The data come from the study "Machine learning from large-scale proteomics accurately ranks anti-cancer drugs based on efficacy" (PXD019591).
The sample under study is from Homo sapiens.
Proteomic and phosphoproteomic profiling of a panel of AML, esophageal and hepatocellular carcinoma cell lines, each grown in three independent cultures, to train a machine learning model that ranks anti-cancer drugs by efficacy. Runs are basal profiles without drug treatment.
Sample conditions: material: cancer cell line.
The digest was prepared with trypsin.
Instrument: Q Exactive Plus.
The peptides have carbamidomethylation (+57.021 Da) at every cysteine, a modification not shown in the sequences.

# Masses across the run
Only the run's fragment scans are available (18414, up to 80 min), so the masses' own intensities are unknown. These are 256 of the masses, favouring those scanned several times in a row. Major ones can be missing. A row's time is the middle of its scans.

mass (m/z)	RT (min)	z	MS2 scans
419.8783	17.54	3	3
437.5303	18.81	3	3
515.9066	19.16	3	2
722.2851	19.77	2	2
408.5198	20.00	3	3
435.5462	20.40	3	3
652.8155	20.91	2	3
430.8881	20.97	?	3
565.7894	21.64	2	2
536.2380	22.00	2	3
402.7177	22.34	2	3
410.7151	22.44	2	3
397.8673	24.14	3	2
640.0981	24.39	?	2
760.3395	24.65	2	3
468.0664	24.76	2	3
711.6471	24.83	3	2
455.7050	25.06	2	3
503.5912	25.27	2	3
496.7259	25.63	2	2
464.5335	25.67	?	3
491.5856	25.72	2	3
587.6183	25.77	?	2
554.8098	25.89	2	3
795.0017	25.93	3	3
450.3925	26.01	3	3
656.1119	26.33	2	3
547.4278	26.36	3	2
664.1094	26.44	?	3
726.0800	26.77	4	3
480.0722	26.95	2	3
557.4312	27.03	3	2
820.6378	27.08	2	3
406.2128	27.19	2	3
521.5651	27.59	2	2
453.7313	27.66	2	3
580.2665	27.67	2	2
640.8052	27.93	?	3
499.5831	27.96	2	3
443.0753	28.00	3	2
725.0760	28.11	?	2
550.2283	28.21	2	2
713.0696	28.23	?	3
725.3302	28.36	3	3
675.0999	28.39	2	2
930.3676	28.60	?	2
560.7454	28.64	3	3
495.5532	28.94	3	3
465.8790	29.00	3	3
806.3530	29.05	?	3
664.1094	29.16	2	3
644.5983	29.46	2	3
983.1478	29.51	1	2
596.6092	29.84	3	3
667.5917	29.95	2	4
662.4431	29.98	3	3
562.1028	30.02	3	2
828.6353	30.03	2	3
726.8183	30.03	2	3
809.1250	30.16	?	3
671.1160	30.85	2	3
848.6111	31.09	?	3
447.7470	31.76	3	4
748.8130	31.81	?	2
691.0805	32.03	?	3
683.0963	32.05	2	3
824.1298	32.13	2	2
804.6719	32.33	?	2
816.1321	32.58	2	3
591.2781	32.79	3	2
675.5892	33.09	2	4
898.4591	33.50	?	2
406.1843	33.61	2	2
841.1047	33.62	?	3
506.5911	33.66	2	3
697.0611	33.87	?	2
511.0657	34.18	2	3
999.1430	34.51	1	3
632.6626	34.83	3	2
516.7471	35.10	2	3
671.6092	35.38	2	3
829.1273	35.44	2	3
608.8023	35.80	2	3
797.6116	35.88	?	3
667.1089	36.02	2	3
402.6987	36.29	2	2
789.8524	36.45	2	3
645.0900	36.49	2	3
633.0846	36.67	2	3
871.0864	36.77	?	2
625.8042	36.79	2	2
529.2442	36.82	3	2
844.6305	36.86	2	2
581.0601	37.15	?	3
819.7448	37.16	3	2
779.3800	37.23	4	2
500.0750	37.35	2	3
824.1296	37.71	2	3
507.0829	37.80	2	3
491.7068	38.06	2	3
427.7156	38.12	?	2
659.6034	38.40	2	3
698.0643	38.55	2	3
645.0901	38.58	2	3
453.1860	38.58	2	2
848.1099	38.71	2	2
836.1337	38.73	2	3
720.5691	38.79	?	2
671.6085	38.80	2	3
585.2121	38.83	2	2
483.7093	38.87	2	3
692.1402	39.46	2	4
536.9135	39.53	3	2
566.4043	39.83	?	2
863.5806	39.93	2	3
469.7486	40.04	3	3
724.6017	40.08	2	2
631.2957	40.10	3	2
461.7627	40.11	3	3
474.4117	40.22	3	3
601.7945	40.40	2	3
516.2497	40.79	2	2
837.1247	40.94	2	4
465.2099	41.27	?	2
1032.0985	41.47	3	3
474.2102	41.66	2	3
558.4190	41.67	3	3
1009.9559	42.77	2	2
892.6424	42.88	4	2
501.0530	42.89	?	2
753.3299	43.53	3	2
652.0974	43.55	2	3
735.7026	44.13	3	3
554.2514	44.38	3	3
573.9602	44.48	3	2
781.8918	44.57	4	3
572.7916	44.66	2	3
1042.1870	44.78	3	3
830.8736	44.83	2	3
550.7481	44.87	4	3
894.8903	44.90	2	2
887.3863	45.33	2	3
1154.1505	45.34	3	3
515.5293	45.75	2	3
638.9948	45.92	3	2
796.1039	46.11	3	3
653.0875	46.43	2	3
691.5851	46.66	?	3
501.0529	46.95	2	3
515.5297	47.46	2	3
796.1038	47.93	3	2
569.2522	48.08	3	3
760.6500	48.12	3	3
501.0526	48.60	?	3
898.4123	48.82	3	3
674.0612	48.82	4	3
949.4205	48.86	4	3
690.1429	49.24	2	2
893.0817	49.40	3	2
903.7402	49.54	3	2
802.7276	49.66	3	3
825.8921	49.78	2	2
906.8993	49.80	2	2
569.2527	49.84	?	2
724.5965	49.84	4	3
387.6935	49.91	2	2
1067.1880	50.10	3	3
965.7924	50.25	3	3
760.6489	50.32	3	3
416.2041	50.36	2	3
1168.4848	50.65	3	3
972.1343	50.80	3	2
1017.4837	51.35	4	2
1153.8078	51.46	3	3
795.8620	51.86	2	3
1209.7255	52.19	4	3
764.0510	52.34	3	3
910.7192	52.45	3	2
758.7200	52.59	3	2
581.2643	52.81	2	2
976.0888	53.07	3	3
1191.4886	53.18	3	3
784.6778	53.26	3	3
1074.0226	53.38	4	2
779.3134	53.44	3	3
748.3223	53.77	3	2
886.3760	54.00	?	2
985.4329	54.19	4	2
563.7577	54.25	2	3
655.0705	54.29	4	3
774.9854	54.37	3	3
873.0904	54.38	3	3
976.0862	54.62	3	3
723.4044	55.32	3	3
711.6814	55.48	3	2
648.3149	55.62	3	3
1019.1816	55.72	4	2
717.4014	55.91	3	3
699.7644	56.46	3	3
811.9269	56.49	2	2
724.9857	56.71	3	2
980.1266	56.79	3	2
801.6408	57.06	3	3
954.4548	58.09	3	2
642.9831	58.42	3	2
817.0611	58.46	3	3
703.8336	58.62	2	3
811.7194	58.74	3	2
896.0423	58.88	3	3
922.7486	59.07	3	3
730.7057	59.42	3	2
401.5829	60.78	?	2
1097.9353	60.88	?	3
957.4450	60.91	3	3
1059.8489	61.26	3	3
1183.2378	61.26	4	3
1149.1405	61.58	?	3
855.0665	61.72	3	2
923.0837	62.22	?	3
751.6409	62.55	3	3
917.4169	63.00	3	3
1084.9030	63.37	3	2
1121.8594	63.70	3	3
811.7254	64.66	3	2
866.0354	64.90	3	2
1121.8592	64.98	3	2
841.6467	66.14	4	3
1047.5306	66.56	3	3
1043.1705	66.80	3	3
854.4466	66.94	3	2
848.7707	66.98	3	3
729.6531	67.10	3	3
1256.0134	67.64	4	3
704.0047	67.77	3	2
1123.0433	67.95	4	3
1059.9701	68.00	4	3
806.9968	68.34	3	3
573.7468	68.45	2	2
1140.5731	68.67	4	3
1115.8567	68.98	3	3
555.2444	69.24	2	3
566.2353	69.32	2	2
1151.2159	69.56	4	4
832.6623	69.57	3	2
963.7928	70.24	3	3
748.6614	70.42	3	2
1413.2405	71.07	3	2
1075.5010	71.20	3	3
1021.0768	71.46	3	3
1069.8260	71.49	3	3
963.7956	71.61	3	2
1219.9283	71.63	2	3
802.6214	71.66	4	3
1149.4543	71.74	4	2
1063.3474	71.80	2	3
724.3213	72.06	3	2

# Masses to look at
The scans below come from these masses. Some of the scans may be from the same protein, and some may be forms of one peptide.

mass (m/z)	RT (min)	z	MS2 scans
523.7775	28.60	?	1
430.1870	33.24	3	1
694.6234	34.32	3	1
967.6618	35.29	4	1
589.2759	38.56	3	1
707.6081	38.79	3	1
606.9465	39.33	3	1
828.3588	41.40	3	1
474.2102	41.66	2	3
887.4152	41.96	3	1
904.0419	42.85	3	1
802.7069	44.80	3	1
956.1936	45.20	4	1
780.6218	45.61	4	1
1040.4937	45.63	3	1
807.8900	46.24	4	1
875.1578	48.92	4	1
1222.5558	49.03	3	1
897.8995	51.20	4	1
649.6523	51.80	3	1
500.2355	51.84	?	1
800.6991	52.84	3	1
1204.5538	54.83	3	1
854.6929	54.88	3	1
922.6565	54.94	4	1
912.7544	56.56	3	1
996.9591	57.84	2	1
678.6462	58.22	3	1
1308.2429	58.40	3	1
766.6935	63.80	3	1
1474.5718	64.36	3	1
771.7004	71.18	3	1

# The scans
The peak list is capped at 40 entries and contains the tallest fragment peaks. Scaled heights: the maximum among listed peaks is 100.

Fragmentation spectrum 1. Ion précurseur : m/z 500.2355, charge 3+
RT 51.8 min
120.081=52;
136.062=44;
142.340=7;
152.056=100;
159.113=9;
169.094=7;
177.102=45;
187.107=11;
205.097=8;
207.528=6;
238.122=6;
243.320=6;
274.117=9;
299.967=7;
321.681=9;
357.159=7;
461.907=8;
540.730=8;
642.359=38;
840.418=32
Putative IDs:
1. GFSVVADT(ph)PELQR (favoured, 75%)
2. GFS(ph)VVADTPELQR (outside chance, 15%)
Same sequence; the site is what is uncertain.
Interpreted peaks, assuming the first: 120.081 = F immonium; 159.113 = internal SV-CO; 177.102 = a2; 187.107 = internal SV; 205.097 = b2; 274.117 = b3-H2O; 321.681 = y5++; 642.359 = y5; 840.418 = y7-H3PO4

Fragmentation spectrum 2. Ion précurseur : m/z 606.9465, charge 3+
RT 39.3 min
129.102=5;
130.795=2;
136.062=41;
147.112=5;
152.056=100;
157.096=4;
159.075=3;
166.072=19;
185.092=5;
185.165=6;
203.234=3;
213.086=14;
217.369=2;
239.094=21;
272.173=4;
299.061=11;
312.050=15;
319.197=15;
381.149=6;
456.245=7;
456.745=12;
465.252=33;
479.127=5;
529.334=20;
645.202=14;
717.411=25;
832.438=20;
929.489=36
Putative IDs:
1. SHSS(ph)PSLNPDTSPITAK (uncertain, 55%)
2. S(ph)HSSPSLNPDTSPITAK (outside chance, 20%)
3. SHS(ph)SPSLNPDTSPITAK (outside chance, 15%)
Same sequence; the site is what is uncertain.
Interpreted peaks, assuming the first: 129.102 = y1-H2O; 147.112 = y1; 157.096 = internal PS-CO; 185.092 = internal PS; 213.086 = internal PD; 319.197 = y3; 381.149 = b4-H3PO4; 456.245 = y9-H2O++; 465.252 = y9++; 479.127 = b4; 529.334 = y5; 645.202 = b6-H2O; 717.411 = y7; 832.438 = y8; 929.489 = y9

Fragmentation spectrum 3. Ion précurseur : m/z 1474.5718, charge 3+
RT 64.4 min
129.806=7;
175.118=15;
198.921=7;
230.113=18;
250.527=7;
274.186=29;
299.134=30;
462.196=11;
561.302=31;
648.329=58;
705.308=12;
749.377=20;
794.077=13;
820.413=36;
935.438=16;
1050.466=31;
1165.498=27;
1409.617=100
Putative IDs:
1. TQS(ph)YPTDWSDDESNNPFSSTDANGDSNPFDDDATSGTEVR (outside chance, 25%)
2. TQSYPTDWS(ph)DDESNNPFSSTDANGDSNPFDDDATSGTEVR (outside chance, 10%)
3. TQSYPTDWSDDES(ph)NNPFSSTDANGDSNPFDDDATSGTEVR (outside chance, 10%)
4. TQSYPTDWSDDESNNPFS(ph)STDANGDSNPFDDDATSGTEVR (outside chance, 10%)
5. something else (uncertain, 45%)
Same sequence; the site is what is uncertain.
Interpreted peaks, assuming the first: 175.118 = y1; 230.113 = b2; 274.186 = y2; 299.134 = b3-H3PO4; 462.196 = b4-H3PO4; 561.302 = y5; 648.329 = y6; 705.308 = y13++; 749.377 = y7; 820.413 = y8; 935.438 = y9; 1050.466 = y10; 1165.498 = y11; 1409.617 = y13

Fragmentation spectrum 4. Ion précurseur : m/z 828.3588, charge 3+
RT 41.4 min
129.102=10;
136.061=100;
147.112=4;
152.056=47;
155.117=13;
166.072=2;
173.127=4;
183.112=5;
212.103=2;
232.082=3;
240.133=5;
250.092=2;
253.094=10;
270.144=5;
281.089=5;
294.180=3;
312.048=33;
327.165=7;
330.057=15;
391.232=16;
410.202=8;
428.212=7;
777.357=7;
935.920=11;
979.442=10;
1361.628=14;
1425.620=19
Putative IDs:
1. S(ph)ISGTSTSEKPNSM(ox)DTANTSPFK (probable, 85%)
2. something else (outside chance, 15%)
Interpreted peaks: 129.102 = y1-H2O; 147.112 = y1; 183.112 = b2-H3PO4; 253.094 = a2; 270.144 = b3-H3PO4; 281.089 = b2; 294.180 = y2; 327.165 = b4-H3PO4; 391.232 = y3; 428.212 = b5-H3PO4; 777.357 = y14++; 935.920 = y17++; 979.442 = y18++; 1361.628 = y13-CH4SO; 1425.620 = y13

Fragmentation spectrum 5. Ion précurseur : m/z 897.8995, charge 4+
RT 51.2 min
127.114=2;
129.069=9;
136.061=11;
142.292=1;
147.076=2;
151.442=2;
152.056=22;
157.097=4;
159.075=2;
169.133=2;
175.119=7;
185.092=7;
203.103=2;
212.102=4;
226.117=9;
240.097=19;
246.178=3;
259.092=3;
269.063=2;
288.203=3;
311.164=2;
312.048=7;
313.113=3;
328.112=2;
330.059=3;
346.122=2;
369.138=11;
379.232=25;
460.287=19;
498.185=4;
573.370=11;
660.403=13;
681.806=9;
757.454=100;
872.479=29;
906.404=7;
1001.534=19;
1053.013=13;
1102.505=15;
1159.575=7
Putative IDs:
1. EQEESLGSPVHHS(ph)PFDAQTTGDGTEDPSLTALR (outside chance, 35%)
2. EQEESLGS(ph)PVHHSPFDAQTTGDGTEDPSLTALR (outside chance, 35%)
3. EQEES(ph)LGSPVHHSPFDAQTTGDGTEDPSLTALR (outside chance, 5%)
4. EQEESLGSPVHHSPFDAQT(ph)TGDGTEDPSLTALR (outside chance, 5%)
5. something else (outside chance, 20%)
Same sequence; the site is what is uncertain.
Interpreted peaks, assuming the first: 157.097 = internal SP-CO; 159.075 = internal TG; 175.119 = y1; 185.092 = internal SP; 203.103 = internal TT; 240.097 = b2-H2O; 259.092 = internal EE; 288.203 = y2; 328.112 = internal EES-H2O; 346.122 = internal EES; 369.138 = b3-H2O; 379.232 = y7++; 460.287 = y4; 498.185 = b4-H2O; 573.370 = y5; 660.403 = y6; 757.454 = y7; 872.479 = y8; 1001.534 = y9

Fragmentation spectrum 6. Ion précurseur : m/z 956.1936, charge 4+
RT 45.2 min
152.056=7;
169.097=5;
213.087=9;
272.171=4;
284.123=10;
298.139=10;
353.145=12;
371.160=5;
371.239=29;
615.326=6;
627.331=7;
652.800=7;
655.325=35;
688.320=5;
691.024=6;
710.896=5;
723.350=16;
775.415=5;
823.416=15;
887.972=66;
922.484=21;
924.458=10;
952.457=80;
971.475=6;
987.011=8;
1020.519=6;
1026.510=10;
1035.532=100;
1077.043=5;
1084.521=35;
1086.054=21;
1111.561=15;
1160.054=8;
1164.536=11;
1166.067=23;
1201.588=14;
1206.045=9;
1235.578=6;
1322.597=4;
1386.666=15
Putative IDs:
1. RAGQNQPAEPDASACTPES(ph)PQEELLSRPAPADVPR (probable, 90%)
Interpreted peaks: 169.097 = internal PA; 213.087 = internal PD; 272.171 = y2; 284.123 = internal PDA; 298.139 = internal PAE; 371.239 = y3; 627.331 = a6; 652.800 = b13-H2O++; 655.325 = b6; 688.320 = b14-H2O++; 710.896 = y13++; 723.350 = y19+++; 775.415 = y14++; 823.416 = b8; 887.972 = y16++; 922.484 = y17-H3PO4++; 924.458 = a9; 952.457 = b9; 971.475 = y17++; 987.011 = y18-H3PO4++; 1035.532 = y19-H3PO4++; 1084.521 = y19++; 1086.054 = y20-H3PO4++; 1164.536 = b11; 1166.067 = y21-H3PO4++; 1201.588 = y22-H3PO4++; 1206.045 = y21-H2O++; 1235.578 = b12; 1322.597 = b13; 1386.666 = y26-H3PO4++

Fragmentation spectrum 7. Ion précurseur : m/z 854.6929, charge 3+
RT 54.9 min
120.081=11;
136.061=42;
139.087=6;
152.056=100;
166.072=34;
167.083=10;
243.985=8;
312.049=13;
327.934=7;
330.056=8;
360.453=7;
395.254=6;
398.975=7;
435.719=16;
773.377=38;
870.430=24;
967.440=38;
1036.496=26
Putative IDs:
1. DASAQQDSYEFVSPS(ph)PPADVSER (uncertain, 45%)
2. DASAQQDSYEFVS(ph)PSPPADVSER (outside chance, 10%)
3. something else (uncertain, 45%)
Same sequence; the site is what is uncertain.
Interpreted peaks, assuming the first: 120.081 = F immonium; 435.719 = y8++; 773.377 = y7; 870.430 = y8; 1036.496 = y10-H3PO4

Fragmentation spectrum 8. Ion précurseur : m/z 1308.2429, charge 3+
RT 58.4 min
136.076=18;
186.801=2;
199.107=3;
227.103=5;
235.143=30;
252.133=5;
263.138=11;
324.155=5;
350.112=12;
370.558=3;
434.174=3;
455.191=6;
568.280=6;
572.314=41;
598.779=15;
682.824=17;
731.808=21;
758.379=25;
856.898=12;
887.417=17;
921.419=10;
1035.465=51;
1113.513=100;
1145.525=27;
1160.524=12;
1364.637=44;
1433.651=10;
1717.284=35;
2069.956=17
Putative IDs:
1. YVEPPEMIGPMRPEQFSDEVEPAT(ph)PEEGEPATQR (probable, 90%)
Interpreted peaks: 136.076 = Y immonium; 199.107 = internal EP-CO; 227.103 = internal EP; 235.143 = a2; 263.138 = b2; 324.155 = internal EPP; 350.112 = internal PAT(ph); 455.191 = internal PPEM; 568.280 = b5-H2O; 572.314 = y5; 598.779 = y11-H3PO4++; 682.824 = y13-H3PO4++; 731.808 = y13++; 758.379 = y7; 887.417 = y8; 1113.513 = b10; 1364.637 = y13-H3PO4; 1433.651 = y26-H3PO4++; 1717.284 = y31-H3PO4++

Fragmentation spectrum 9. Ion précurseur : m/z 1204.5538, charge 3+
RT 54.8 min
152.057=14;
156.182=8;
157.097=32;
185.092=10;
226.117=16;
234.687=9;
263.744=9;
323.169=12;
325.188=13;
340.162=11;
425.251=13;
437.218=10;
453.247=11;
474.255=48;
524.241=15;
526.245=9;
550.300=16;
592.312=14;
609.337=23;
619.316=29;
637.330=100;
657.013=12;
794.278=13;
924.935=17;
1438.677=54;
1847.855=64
Putative IDs:
1. SPPQNIPNPYLEDTVPINVCGGHSQQQS(ph)PTEK (uncertain, 55%)
2. SPPQNIPNPYLEDTVPINVCGGHS(ph)QQQSPTEK (outside chance, 5%)
3. something else (uncertain, 40%)
Same sequence; the site is what is uncertain.
Interpreted peaks, assuming the first: 157.097 = a2; 185.092 = b2; 226.117 = internal PQ; 323.169 = internal PPQ; 325.188 = internal NIP; 340.162 = internal PQN; 453.247 = internal PQNI; 474.255 = y4; 524.241 = b5; 550.300 = internal PPQNI; 609.337 = a6; 619.316 = b6-H2O; 637.330 = b6; 924.935 = y17-H3PO4++

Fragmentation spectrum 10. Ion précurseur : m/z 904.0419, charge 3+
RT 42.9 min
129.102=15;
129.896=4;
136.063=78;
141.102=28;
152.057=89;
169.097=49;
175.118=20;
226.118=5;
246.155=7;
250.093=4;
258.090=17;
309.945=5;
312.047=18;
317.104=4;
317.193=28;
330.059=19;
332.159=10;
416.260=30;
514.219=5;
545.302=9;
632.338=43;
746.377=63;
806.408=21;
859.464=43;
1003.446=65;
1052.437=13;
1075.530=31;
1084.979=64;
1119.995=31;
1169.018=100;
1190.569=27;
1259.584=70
Putative IDs:
1. GSMPAYSGNNMDKS(ph)DSELNSEVAAR (probable, 90%)
2. GSMPAYS(ph)GNNMDKSDSELNSEVAAR (outside chance, 5%)
Same sequence; the site is what is uncertain.
Interpreted peaks, assuming the first: 141.102 = internal PA-CO; 169.097 = internal PA; 175.118 = y1; 246.155 = y2; 258.090 = b3-H2O; 317.193 = y3; 332.159 = internal PAY; 416.260 = y4; 545.302 = y5; 632.338 = y6; 746.377 = y7; 859.464 = y8; 1003.446 = y19-H3PO4++; 1052.437 = y19++; 1075.530 = y10; 1084.979 = y20-H3PO4++; 1169.018 = y22-H3PO4++; 1190.569 = y11; 1259.584 = y12-H3PO4

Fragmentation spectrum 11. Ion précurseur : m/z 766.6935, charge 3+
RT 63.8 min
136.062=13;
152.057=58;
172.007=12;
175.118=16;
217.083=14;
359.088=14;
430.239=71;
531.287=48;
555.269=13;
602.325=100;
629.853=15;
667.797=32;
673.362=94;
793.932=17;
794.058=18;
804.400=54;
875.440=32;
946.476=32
Putative IDs:
1. TDTS(ph)PVLETAGTVAAMAATPSAR (uncertain, 60%)
2. TDTSPVLETAGT(ph)VAAMAATPSAR (outside chance, 10%)
3. TDT(ph)SPVLETAGTVAAMAATPSAR (outside chance, 10%)
4. TDTSPVLET(ph)AGTVAAMAATPSAR (outside chance, 5%)
Same sequence; the site is what is uncertain.
Interpreted peaks, assuming the first: 175.118 = y1; 217.083 = b2; 430.239 = y4; 531.287 = y5; 602.325 = y6; 673.362 = y7; 804.400 = y8; 875.440 = y9; 946.476 = y10

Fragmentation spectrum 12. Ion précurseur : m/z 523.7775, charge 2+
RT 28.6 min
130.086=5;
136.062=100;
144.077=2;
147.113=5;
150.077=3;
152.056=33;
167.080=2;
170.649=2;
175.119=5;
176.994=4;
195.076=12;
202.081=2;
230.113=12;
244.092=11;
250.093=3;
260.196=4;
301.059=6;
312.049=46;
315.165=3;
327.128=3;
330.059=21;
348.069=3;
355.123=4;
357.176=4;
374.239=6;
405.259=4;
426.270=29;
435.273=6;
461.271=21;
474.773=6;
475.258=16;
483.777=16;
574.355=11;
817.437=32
Putative IDs:
1. TQDQISNIK (secure, 99%)
Interpreted peaks: 130.086 = y1-NH3; 147.113 = y1; 230.113 = b2; 260.196 = y2; 315.165 = internal ISN; 327.128 = b3-H2O; 357.176 = internal DQI; 374.239 = y3; 461.271 = y4; 574.355 = y5; 817.437 = y7

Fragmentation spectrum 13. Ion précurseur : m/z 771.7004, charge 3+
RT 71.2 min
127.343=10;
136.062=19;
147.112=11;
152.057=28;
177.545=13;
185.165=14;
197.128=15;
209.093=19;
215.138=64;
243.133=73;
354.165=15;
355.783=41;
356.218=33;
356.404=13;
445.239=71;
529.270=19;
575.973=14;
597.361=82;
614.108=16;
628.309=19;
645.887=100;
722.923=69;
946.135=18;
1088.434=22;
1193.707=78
Putative IDs:
1. ELLVSALQELESSTSNS(ph)PSNK (favoured, 80%)
2. ELLVSALQELESSTS(ph)NSPSNK (outside chance, 5%)
3. something else (outside chance, 15%)
Same sequence; the site is what is uncertain.
Interpreted peaks, assuming the first: 147.112 = y1; 215.138 = a2; 243.133 = b2; 356.218 = b3; 445.239 = y4; 628.309 = y6-H3PO4; 1088.434 = y10

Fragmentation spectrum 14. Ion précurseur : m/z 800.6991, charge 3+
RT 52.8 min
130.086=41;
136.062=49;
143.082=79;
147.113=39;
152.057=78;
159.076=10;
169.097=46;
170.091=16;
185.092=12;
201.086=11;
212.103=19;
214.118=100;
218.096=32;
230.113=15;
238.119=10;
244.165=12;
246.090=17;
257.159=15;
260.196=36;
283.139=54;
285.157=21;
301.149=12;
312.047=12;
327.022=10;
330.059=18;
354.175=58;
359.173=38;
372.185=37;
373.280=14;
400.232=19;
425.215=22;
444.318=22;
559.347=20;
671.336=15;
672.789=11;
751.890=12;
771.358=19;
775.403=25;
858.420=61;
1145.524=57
Putative IDs:
1. AAAASAAEAGIATTGTEDS(ph)DDALLK (secure, 98%)
Interpreted peaks: 130.086 = y1-NH3; 143.082 = b2; 147.113 = y1; 159.076 = internal AS; 201.086 = internal AE; 212.103 = internal AAS-H2O; 214.118 = b3; 230.113 = internal AAS; 257.159 = a4; 260.196 = y2; 285.157 = b4; 301.149 = internal AAAS; 354.175 = b5-H2O; 372.185 = b5; 373.280 = y3; 425.215 = b6-H2O; 444.318 = y4; 559.347 = y5; 672.789 = y12++; 771.358 = b10; 858.420 = y8-H3PO4; 1145.524 = y11-H3PO4

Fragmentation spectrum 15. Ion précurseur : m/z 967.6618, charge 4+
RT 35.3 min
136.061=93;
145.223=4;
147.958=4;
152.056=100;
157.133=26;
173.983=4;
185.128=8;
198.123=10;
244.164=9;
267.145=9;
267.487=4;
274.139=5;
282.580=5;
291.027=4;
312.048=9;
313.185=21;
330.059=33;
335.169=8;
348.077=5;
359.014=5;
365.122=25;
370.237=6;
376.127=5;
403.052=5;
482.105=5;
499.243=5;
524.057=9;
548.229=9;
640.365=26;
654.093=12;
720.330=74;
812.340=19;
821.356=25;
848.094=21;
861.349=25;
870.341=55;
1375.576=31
Putative IDs: unknown

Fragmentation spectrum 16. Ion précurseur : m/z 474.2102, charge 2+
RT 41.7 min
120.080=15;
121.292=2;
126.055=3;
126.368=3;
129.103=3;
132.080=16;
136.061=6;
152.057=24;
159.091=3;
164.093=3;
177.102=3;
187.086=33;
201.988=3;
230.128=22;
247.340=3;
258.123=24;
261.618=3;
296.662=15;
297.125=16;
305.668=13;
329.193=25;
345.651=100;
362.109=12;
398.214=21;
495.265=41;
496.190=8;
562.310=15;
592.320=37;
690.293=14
Putative IDs:
1. AWPPS(ph)PGR (secure, 99%)
Interpreted peaks: 159.091 = W immonium; 230.128 = a2; 258.123 = b2; 296.662 = y6-H3PO4++; 297.125 = y5++; 329.193 = y3; 345.651 = y6++; 362.109 = internal PPS(ph); 398.214 = y4-H3PO4; 495.265 = y5-H3PO4; 496.190 = y4; 592.320 = y6-H3PO4; 690.293 = y6

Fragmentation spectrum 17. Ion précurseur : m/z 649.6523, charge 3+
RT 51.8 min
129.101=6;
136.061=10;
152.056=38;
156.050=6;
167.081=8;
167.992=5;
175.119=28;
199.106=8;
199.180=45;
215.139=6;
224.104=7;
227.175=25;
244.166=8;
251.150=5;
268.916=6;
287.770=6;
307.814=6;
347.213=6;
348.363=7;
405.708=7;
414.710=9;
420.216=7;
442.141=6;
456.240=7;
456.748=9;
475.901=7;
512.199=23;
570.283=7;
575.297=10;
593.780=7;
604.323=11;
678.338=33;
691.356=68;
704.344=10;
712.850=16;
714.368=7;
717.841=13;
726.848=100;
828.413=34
Putative IDs:
1. LLTPS(ph)PTTDLHSGLQMR (probable, 85%)
2. something else (outside chance, 15%)
Interpreted peaks: 175.119 = y1; 199.106 = internal TP; 199.180 = a2; 215.139 = internal LT; 227.175 = b2; 251.150 = internal LH; 405.708 = y7-H2O++; 414.710 = y7++; 570.283 = y10-H2O++; 604.323 = y5; 678.338 = y12++; 691.356 = y6; 712.850 = y13-H3PO4++; 828.413 = y7

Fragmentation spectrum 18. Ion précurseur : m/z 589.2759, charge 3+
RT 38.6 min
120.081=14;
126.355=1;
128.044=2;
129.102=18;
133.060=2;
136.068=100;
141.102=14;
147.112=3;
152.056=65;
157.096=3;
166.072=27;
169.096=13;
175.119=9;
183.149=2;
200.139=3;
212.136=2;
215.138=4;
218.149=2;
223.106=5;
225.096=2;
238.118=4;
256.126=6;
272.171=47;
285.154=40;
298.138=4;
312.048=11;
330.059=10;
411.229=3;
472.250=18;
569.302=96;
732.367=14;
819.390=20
Putative IDs:
1. S(ph)SDAKPLPASYPAEPR (uncertain, 50%)
2. SS(ph)DAKPLPASYPAEPR (uncertain, 40%)
3. something else (outside chance, 10%)
Same sequence; the site is what is uncertain.
Interpreted peaks, assuming the first: 141.102 = internal PA-CO; 169.096 = internal PA; 175.119 = y1; 200.139 = internal AK; 238.118 = internal PAS-H2O; 256.126 = internal PAS; 272.171 = y2; 285.154 = y5++; 298.138 = internal PAE; 472.250 = y4; 569.302 = y5; 732.367 = y6; 819.390 = y7

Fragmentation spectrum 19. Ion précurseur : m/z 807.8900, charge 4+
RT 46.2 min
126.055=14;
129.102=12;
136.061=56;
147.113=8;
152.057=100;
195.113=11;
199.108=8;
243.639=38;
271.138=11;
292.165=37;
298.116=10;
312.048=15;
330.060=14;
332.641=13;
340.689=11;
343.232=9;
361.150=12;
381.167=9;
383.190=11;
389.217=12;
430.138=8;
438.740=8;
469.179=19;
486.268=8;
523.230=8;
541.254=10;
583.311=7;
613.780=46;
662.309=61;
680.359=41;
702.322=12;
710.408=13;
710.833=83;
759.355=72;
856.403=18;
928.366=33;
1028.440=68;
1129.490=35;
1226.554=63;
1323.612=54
Putative IDs:
1. SPPTPTVTLGPDCPPPPPPPPPNNNNNNNSK (probable, 90%)
Interpreted peaks: 129.102 = y1-H2O; 147.113 = y1; 195.113 = internal PP; 199.108 = internal PT; 292.165 = internal PPP; 383.190 = b4; 389.217 = internal PPPP; 430.138 = internal GPDC; 486.268 = internal PPPPP; 613.780 = y11++; 662.309 = y12++; 680.359 = b7; 702.322 = y13-NH3++; 710.833 = y13++; 759.355 = y14++; 856.403 = y16++; 1129.490 = y10; 1226.554 = y11; 1323.612 = b13

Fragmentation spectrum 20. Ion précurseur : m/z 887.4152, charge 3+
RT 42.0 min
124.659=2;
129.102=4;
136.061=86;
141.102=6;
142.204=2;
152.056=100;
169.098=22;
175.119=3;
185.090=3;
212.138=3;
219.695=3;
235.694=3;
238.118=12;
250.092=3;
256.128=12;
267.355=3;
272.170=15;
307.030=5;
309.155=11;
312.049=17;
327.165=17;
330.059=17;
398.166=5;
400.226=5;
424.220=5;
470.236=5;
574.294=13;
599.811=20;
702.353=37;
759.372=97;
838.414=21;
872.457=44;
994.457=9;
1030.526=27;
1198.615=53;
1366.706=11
Putative IDs:
1. (ac)-ASGSAGKPTGEAAS(ph)PAPASAIGGASSQPR (uncertain, 50%)
2. (ac)-ASGS(ph)AGKPTGEAASPAPASAIGGASSQPR (outside chance, 20%)
3. (ac)-AS(ph)GSAGKPTGEAASPAPASAIGGASSQPR (outside chance, 10%)
4. (ac)-ASGSAGKPT(ph)GEAASPAPASAIGGASSQPR (outside chance, 5%)
Same sequence; the site is what is uncertain.
Interpreted peaks, assuming the first: 141.102 = internal PA-CO; 169.098 = internal PA; 175.119 = y1; 238.118 = internal PTG-H2O; 256.128 = internal PTG; 272.170 = y2; 327.165 = internal APAS; 398.166 = b5-H2O; 400.226 = y3; 424.220 = internal PAPAS; 470.236 = y4-NH3; 574.294 = y5; 599.811 = y13++; 702.353 = y7; 759.372 = y8; 872.457 = y9; 1030.526 = y11; 1198.615 = y13; 1366.706 = y15

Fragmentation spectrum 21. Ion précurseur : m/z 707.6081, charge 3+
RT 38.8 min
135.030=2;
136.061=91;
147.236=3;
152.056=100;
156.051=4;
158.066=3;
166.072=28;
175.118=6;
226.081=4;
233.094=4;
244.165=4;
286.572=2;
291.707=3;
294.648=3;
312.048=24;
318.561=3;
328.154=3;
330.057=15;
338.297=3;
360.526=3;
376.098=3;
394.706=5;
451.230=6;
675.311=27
Putative IDs:
1. (pyro)-QNCSQHESS(ph)PDISHFER (uncertain, 55%)
2. (pyro)-QNCSQHES(ph)SPDISHFER (outside chance, 20%)
3. (pyro)-QNCS(ph)QHESSPDISHFER (outside chance, 15%)
Same sequence; the site is what is uncertain.
Interpreted peaks, assuming the first: 175.118 = y1; 226.081 = b2; 294.648 = y4++; 394.706 = y6++; 451.230 = y3; 675.311 = y5

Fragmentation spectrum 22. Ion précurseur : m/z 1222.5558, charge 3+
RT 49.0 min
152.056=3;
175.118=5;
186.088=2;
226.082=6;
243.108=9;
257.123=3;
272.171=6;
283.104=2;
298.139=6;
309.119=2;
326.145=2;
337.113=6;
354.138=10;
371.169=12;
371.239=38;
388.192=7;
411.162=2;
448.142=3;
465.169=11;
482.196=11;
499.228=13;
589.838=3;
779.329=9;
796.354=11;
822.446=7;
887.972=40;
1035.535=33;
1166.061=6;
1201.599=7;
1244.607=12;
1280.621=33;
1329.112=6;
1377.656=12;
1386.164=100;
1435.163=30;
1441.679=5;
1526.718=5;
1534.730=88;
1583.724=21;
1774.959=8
Compared with scan 6, the neutral mass is about 156.10 Da lighter. The peaks in common include scan 6's y2, y3 and y16++. Moved by the same mass: that scan's b6 to 499.228 (b5 here), b9 to 796.354 (b8 here).
Putative IDs:
1. AGQNQPAEPDASACTPES(ph)PQEELLSRPAPADVPR (probable, 90%)
Interpreted peaks: 175.118 = y1; 186.088 = internal GQ; 243.108 = internal QN; 257.123 = b3; 272.171 = y2; 298.139 = internal PAE; 354.138 = b4-NH3; 371.169 = b4; 371.239 = y3; 482.196 = b5-NH3; 499.228 = b5; 589.838 = y11++; 779.329 = b8-NH3; 796.354 = b8; 822.446 = y8; 887.972 = y16++; 1035.535 = y19-H3PO4++; 1166.061 = y21-H3PO4++; 1201.599 = y22-H3PO4++; 1280.621 = y24-H3PO4++; 1774.959 = y16

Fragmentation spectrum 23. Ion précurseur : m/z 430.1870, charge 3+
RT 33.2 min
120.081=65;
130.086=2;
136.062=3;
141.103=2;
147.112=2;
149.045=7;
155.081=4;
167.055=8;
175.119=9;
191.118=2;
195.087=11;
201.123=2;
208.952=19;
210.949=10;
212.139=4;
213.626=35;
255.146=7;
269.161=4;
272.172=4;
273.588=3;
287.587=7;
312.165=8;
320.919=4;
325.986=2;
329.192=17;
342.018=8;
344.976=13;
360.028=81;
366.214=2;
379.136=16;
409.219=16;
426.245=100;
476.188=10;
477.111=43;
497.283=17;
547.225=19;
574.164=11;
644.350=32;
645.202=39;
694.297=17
Putative IDs:
1. HGS(ph)DPAFAPGPR (secure, 99%)
Interpreted peaks: 120.081 = F immonium; 155.081 = internal PG; 175.119 = y1; 195.087 = b2; 213.626 = y4++; 255.146 = y2-NH3; 272.172 = y2; 287.587 = b5++; 312.165 = y3-NH3; 329.192 = y3; 379.136 = b4-H3PO4; 409.219 = y4-NH3; 426.245 = y4; 476.188 = b5-H3PO4; 477.111 = b4; 497.283 = y5; 547.225 = b6-H3PO4; 574.164 = b5; 644.350 = y6; 645.202 = b6; 694.297 = b7-H3PO4

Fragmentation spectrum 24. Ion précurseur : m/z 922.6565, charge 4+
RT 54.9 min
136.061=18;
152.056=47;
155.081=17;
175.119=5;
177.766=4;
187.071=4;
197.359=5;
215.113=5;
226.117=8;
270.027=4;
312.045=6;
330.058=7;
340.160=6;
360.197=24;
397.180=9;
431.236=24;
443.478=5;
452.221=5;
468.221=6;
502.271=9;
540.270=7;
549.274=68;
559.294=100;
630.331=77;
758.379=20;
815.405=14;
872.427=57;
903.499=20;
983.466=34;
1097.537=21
Putative IDs:
1. ES(ph)PRPLQLPGAEGPAIS(ph)DGEEGGGEPGAGGGAAGAAGAGR (probable, 90%)
Interpreted peaks: 155.081 = internal PG; 175.119 = y1; 187.071 = internal EG; 215.113 = y2-NH3; 226.117 = internal PGA; 340.160 = internal PGAGG; 360.197 = y4; 397.180 = internal PGAGGG; 431.236 = y5; 452.221 = b4-H3PO4; 502.271 = y6; 549.274 = y15++; 559.294 = y7; 630.331 = y8; 758.379 = y10; 815.405 = y11; 872.427 = y12; 903.499 = b8-H3PO4; 983.466 = b8-H2O; 1097.537 = y15

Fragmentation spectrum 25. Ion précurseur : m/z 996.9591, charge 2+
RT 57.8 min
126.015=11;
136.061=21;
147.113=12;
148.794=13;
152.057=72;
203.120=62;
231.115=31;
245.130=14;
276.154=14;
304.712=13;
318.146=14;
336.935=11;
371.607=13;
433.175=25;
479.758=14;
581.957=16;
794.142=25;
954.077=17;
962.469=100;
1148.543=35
Putative IDs:
1. MVSDINNAWGCLEQVEK (probable, 90%)
Interpreted peaks: 147.113 = y1; 203.120 = a2; 231.115 = b2; 276.154 = y2; 318.146 = b3; 433.175 = b4; 962.469 = y8; 1148.543 = y9

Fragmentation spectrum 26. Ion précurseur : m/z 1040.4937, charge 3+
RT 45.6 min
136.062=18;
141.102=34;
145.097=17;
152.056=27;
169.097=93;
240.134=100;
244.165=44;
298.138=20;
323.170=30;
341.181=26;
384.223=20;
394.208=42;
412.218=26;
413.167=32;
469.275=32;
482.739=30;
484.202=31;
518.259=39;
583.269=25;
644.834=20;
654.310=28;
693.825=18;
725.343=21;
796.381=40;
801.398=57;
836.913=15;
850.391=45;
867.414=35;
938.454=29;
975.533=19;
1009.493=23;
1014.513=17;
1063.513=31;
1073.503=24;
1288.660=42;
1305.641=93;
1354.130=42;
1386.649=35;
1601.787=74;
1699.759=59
Putative IDs:
1. TAPAAPAEDAVAAAAAAPSEPSEPSRPS(ph)PQPK (favoured, 75%)
2. TAPAAPAEDAVAAAAAAPSEPSEPS(ph)RPSPQPK (outside chance, 10%)
Same sequence; the site is what is uncertain.
Interpreted peaks, assuming the first: 141.102 = internal AP-CO; 145.097 = a2; 169.097 = internal AP; 240.134 = internal APA; 244.165 = y2; 298.138 = internal PAE; 323.170 = b4-H2O; 341.181 = b4; 384.223 = a5; 394.208 = b5-H2O; 412.218 = b5; 413.167 = internal PAED; 469.275 = y4; 484.202 = internal PAEDA; 583.269 = internal PAEDAV; 644.834 = y12-H3PO4++; 693.825 = y12++; 801.398 = y15-H3PO4++; 836.913 = y16-H3PO4++; 850.391 = y15++; 975.533 = y9-H3PO4; 1014.513 = y21-H3PO4++; 1063.513 = y21++; 1073.503 = y9; 1288.660 = y12-H3PO4; 1305.641 = y27-H3PO4++; 1386.649 = y12; 1601.787 = y15-H3PO4; 1699.759 = y15

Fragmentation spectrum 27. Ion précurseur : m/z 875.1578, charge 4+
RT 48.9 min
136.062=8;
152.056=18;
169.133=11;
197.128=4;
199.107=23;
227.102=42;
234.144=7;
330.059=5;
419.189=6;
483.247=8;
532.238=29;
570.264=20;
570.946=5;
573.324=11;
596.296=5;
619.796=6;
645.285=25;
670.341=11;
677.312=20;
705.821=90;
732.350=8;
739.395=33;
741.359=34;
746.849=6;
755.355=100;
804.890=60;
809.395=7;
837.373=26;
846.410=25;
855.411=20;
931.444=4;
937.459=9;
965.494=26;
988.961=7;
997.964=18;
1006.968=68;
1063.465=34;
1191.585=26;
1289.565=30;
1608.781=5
Putative IDs:
1. RAPQAFEHSDVDGVVTSTDPVPEPEPS(ph)PLESK (probable, 90%)
Interpreted peaks: 169.133 = internal PV-CO; 197.128 = internal PV; 199.107 = internal PE-CO; 227.102 = internal PE; 234.144 = y2; 419.189 = y7++; 483.247 = y9-H3PO4++; 532.238 = y9++; 570.264 = b10++; 573.324 = y5; 596.296 = y11-H3PO4++; 619.796 = b11++; 645.285 = y11++; 677.312 = b12++; 705.821 = b13++; 739.395 = y7-H3PO4; 746.849 = b14-NH3++; 755.355 = b14++; 804.890 = b15++; 837.373 = y7; 846.410 = b16-H2O++; 855.411 = b16++; 937.459 = b8; 965.494 = y9-H3PO4; 997.964 = b19-H2O++; 1006.968 = b19++; 1063.465 = y9; 1191.585 = y11-H3PO4; 1289.565 = y11; 1608.781 = b15

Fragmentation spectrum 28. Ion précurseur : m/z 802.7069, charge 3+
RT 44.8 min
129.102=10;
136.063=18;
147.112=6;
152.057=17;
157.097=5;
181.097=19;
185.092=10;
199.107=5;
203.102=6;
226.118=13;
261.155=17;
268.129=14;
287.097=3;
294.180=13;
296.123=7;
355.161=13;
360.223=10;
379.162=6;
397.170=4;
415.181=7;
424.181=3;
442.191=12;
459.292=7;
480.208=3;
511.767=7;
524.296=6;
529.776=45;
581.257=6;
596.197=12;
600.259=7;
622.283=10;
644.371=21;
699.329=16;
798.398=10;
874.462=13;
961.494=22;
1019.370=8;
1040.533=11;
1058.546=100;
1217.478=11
Putative IDs:
1. TTS(ph)PEPQESPTLPSTEGQVVNK (uncertain, 55%)
2. TTSPEPQES(ph)PTLPSTEGQVVNK (outside chance, 35%)
3. TT(ph)SPEPQESPTLPSTEGQVVNK (outside chance, 5%)
Same sequence; the site is what is uncertain.
Interpreted peaks, assuming the first: 129.102 = y1-H2O; 147.112 = y1; 181.097 = internal PT-H2O; 185.092 = b2-H2O; 199.107 = internal PT; 203.102 = b2; 226.118 = internal PQ; 261.155 = y2; 294.180 = y5++; 355.161 = internal EPQ; 360.223 = y3; 415.181 = internal ESPT; 442.191 = internal PQES; 459.292 = y4; 529.776 = y10++; 581.257 = internal PEPQE; 596.197 = b5; 600.259 = internal PSTEGQ; 644.371 = y6; 874.462 = y8; 961.494 = y9; 1019.370 = b9-H2O; 1040.533 = y10-H2O; 1058.546 = y10; 1217.478 = b11-H2O

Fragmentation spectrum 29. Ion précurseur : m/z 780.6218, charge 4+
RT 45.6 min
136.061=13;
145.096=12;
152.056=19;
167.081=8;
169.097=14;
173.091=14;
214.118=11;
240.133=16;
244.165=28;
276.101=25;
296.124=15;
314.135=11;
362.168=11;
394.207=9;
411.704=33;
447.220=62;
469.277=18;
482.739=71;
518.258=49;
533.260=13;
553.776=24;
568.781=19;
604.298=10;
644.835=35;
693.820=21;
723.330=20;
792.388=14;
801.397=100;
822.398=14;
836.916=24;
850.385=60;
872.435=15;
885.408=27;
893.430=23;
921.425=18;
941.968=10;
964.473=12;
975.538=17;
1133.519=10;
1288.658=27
Putative IDs:
1. TAPAAPAEDAVAAAAAAPSEPSEPSRPS(ph)PQPK (favoured, 70%)
2. TAPAAPAEDAVAAAAAAPSEPSEPS(ph)RPSPQPK (outside chance, 15%)
3. something else (outside chance, 15%)
Same sequence; the site is what is uncertain.
Interpreted peaks, assuming the first: 145.096 = a2; 169.097 = internal AP; 173.091 = b2; 214.118 = internal AAA; 240.133 = internal APA; 244.165 = y2; 296.124 = internal PSE-H2O; 314.135 = internal PSE; 394.207 = b5-H2O; 469.277 = y4; 644.835 = y12-H3PO4++; 693.820 = y12++; 801.397 = y15-H3PO4++; 836.916 = y16-H3PO4++; 850.385 = y15++; 872.435 = y17-H3PO4++; 921.425 = y17++; 975.538 = y9-H3PO4; 1288.658 = y12-H3PO4

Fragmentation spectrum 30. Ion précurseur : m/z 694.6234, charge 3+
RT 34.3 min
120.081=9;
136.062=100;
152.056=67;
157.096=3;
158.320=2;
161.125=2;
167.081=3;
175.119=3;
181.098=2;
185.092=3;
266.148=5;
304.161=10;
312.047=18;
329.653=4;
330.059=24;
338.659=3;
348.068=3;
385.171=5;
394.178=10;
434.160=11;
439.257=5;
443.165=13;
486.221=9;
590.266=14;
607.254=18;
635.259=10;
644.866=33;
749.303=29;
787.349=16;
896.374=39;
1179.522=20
Putative IDs:
1. ERDHS(ph)PTPSVFNSDEER (favoured, 80%)
2. ERDHSPT(ph)PSVFNSDEER (outside chance, 10%)
Same sequence; the site is what is uncertain.
Interpreted peaks, assuming the first: 120.081 = F immonium; 175.119 = y1; 304.161 = y2; 443.165 = b7-H2O++; 590.266 = y10++; 607.254 = b5-H3PO4; 635.259 = y5; 749.303 = y6; 896.374 = y7; 1179.522 = y10

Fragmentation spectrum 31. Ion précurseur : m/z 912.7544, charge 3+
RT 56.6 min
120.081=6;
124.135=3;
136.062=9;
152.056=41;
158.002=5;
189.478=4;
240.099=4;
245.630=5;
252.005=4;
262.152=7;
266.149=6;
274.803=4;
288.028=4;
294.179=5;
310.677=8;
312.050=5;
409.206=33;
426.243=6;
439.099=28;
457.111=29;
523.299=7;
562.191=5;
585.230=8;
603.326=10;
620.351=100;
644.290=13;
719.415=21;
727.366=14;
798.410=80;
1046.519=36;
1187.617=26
Putative IDs:
1. EQFDTLT(ph)PEPPVDPNQEVPPGPPR (favoured, 70%)
2. EQFDT(ph)LTPEPPVDPNQEVPPGPPR (outside chance, 20%)
Same sequence; the site is what is uncertain.
Interpreted peaks, assuming the first: 120.081 = F immonium; 240.099 = b2-H2O; 262.152 = y5++; 294.179 = internal PPV; 310.677 = y6++; 409.206 = internal PPVD; 426.243 = y4; 523.299 = y5; 603.326 = y6-NH3; 620.351 = y6; 719.415 = y7; 798.410 = y15++; 1187.617 = y11

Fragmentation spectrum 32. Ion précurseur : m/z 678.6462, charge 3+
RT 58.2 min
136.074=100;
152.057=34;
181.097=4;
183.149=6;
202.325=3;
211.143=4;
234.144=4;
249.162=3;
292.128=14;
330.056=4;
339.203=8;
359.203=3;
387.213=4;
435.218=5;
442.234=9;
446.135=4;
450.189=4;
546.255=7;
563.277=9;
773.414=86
Putative IDs:
1. LSCSELS(ph)LYQPLQNSSK (outside chance, 35%)
2. LS(ph)CSELSLYQPLQNSSK (outside chance, 20%)
3. LSCS(ph)ELSLYQPLQNSSK (outside chance, 20%)
4. LSCSELSLY(ph)QPLQNSSK (outside chance, 10%)
Same sequence; the site is what is uncertain.
Interpreted peaks, assuming the first: 136.074 = Y immonium; 183.149 = internal PL-CO; 211.143 = internal PL; 234.144 = y2; 292.128 = internal YQ; 339.203 = internal QPL; 387.213 = y7++; 435.218 = y4; 442.234 = y8-H2O++; 546.255 = y5-NH3; 563.277 = y5; 773.414 = y7

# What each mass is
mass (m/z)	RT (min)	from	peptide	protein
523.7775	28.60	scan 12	TQDQISNIK	LASP1
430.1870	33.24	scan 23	HGS(ph)DPAFAPGPR	FAM83H
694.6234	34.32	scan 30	ERDHS(ph)PTPSVFNSDEER (site uncertain)	FIP1L1
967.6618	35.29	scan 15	no label	-
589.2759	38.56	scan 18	S(ph)SDAKPLPASYPAEPR (site uncertain)	JCAD
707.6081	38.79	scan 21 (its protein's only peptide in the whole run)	(pyro)-QNCSQHESS(ph)PDISHFER (site uncertain)	IL6ST (rests on one peptide)
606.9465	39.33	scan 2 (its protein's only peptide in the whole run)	SHSS(ph)PSLNPDTSPITAK (site uncertain)	PSD3 (rests on one peptide)
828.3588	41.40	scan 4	S(ph)ISGTSTSEKPNSM(ox)DTANTSPFK	RASAL2
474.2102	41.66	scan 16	AWPPS(ph)PGR	JCAD
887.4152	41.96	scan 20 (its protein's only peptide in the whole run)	(ac)-ASGSAGKPTGEAAS(ph)PAPASAIGGASSQPR (site uncertain)	TLNRD1 (rests on one peptide)
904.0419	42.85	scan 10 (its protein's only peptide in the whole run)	GSMPAYSGNNMDKS(ph)DSELNSEVAAR (site uncertain)	CYBRD1 (rests on one peptide)
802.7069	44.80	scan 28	TTS(ph)PEPQESPTLPSTEGQVVNK (site uncertain)	SMTN
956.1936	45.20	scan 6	RAGQNQPAEPDASACTPES(ph)PQEELLSRPAPADVPR	JCAD
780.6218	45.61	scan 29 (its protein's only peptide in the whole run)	TAPAAPAEDAVAAAAAAPSEPSEPSRPS(ph)PQPK (site uncertain)	PHLDA2 (rests on one peptide)
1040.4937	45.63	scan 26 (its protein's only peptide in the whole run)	TAPAAPAEDAVAAAAAAPSEPSEPSRPS(ph)PQPK (site uncertain)	PHLDA2 (rests on one peptide)
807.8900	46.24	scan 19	SPPTPTVTLGPDCPPPPPPPPPNNNNNNNSK	PEG10
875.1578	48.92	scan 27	RAPQAFEHSDVDGVVTSTDPVPEPEPS(ph)PLESK	JCAD
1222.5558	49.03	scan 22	AGQNQPAEPDASACTPES(ph)PQEELLSRPAPADVPR	JCAD
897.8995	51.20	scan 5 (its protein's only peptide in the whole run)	EQEESLGSPVHHS(ph)PFDAQTTGDGTEDPSLTALR (site uncertain)	PALMD (rests on one peptide)
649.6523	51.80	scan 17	LLTPS(ph)PTTDLHSGLQMR	PLEKHA4
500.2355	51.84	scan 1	GFSVVADT(ph)PELQR (site uncertain)	LASP1
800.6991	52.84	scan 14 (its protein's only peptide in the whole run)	AAAASAAEAGIATTGTEDS(ph)DDALLK	PIPSL (or a close relative) (rests on one peptide)
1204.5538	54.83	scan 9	SPPQNIPNPYLEDTVPINVCGGHSQQQS(ph)PTEK (uncertain)	JCAD, if the peptide is right
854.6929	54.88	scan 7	DASAQQDSYEFVSPS(ph)PPADVSER (only a guess)	BARD1, if the peptide is right
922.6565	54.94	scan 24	ES(ph)PRPLQLPGAEGPAIS(ph)DGEEGGGEPGAGGGAAGAAGAGR	LARP1
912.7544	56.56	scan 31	EQFDTLT(ph)PEPPVDPNQEVPPGPPR (site uncertain)	LARP1
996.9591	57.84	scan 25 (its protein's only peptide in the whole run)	MVSDINNAWGCLEQVEK	ACTN1 (rests on one peptide)
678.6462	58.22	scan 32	LSCSELS(ph)LYQPLQNSSK (site uncertain)	PTPN13
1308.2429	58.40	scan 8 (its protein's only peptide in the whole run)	YVEPPEMIGPMRPEQFSDEVEPAT(ph)PEEGEPATQR	GAGE13 (or a close relative) (rests on one peptide)
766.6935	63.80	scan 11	TDTS(ph)PVLETAGTVAAMAATPSAR (site uncertain)	TRUB1
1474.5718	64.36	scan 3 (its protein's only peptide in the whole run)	TQS(ph)YPTDWSDDESNNPFSSTDANGDSNPFDDDATSGTEVR (only a guess)	PACSIN2, if the peptide is right (rests on one peptide)
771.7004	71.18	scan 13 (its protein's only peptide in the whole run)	ELLVSALQELESSTSNS(ph)PSNK (site uncertain)	COG1 (rests on one peptide)

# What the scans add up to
- Scans 1 and 12: 2 peptides of LIM and SH3 domain protein 1 (LASP1, Q14847). These scans cover residues 97-109 and 113-121 of its 261 residues.
- Scans 6, 16, 18, 22 and 27: 5 peptides of Junctional cadherin 5-associated protein (JCAD, Q9P266). These scans cover residues 927-934, 982-997, 1105-1139 and 1168-1199 of its 1359 residues. Scan 9 may belong here too.
- Scans 24 and 31: 2 peptides of La-related protein 1 (LARP1, Q6PKG0). These scans cover residues 74-113 and 718-741 of its 1096 residues.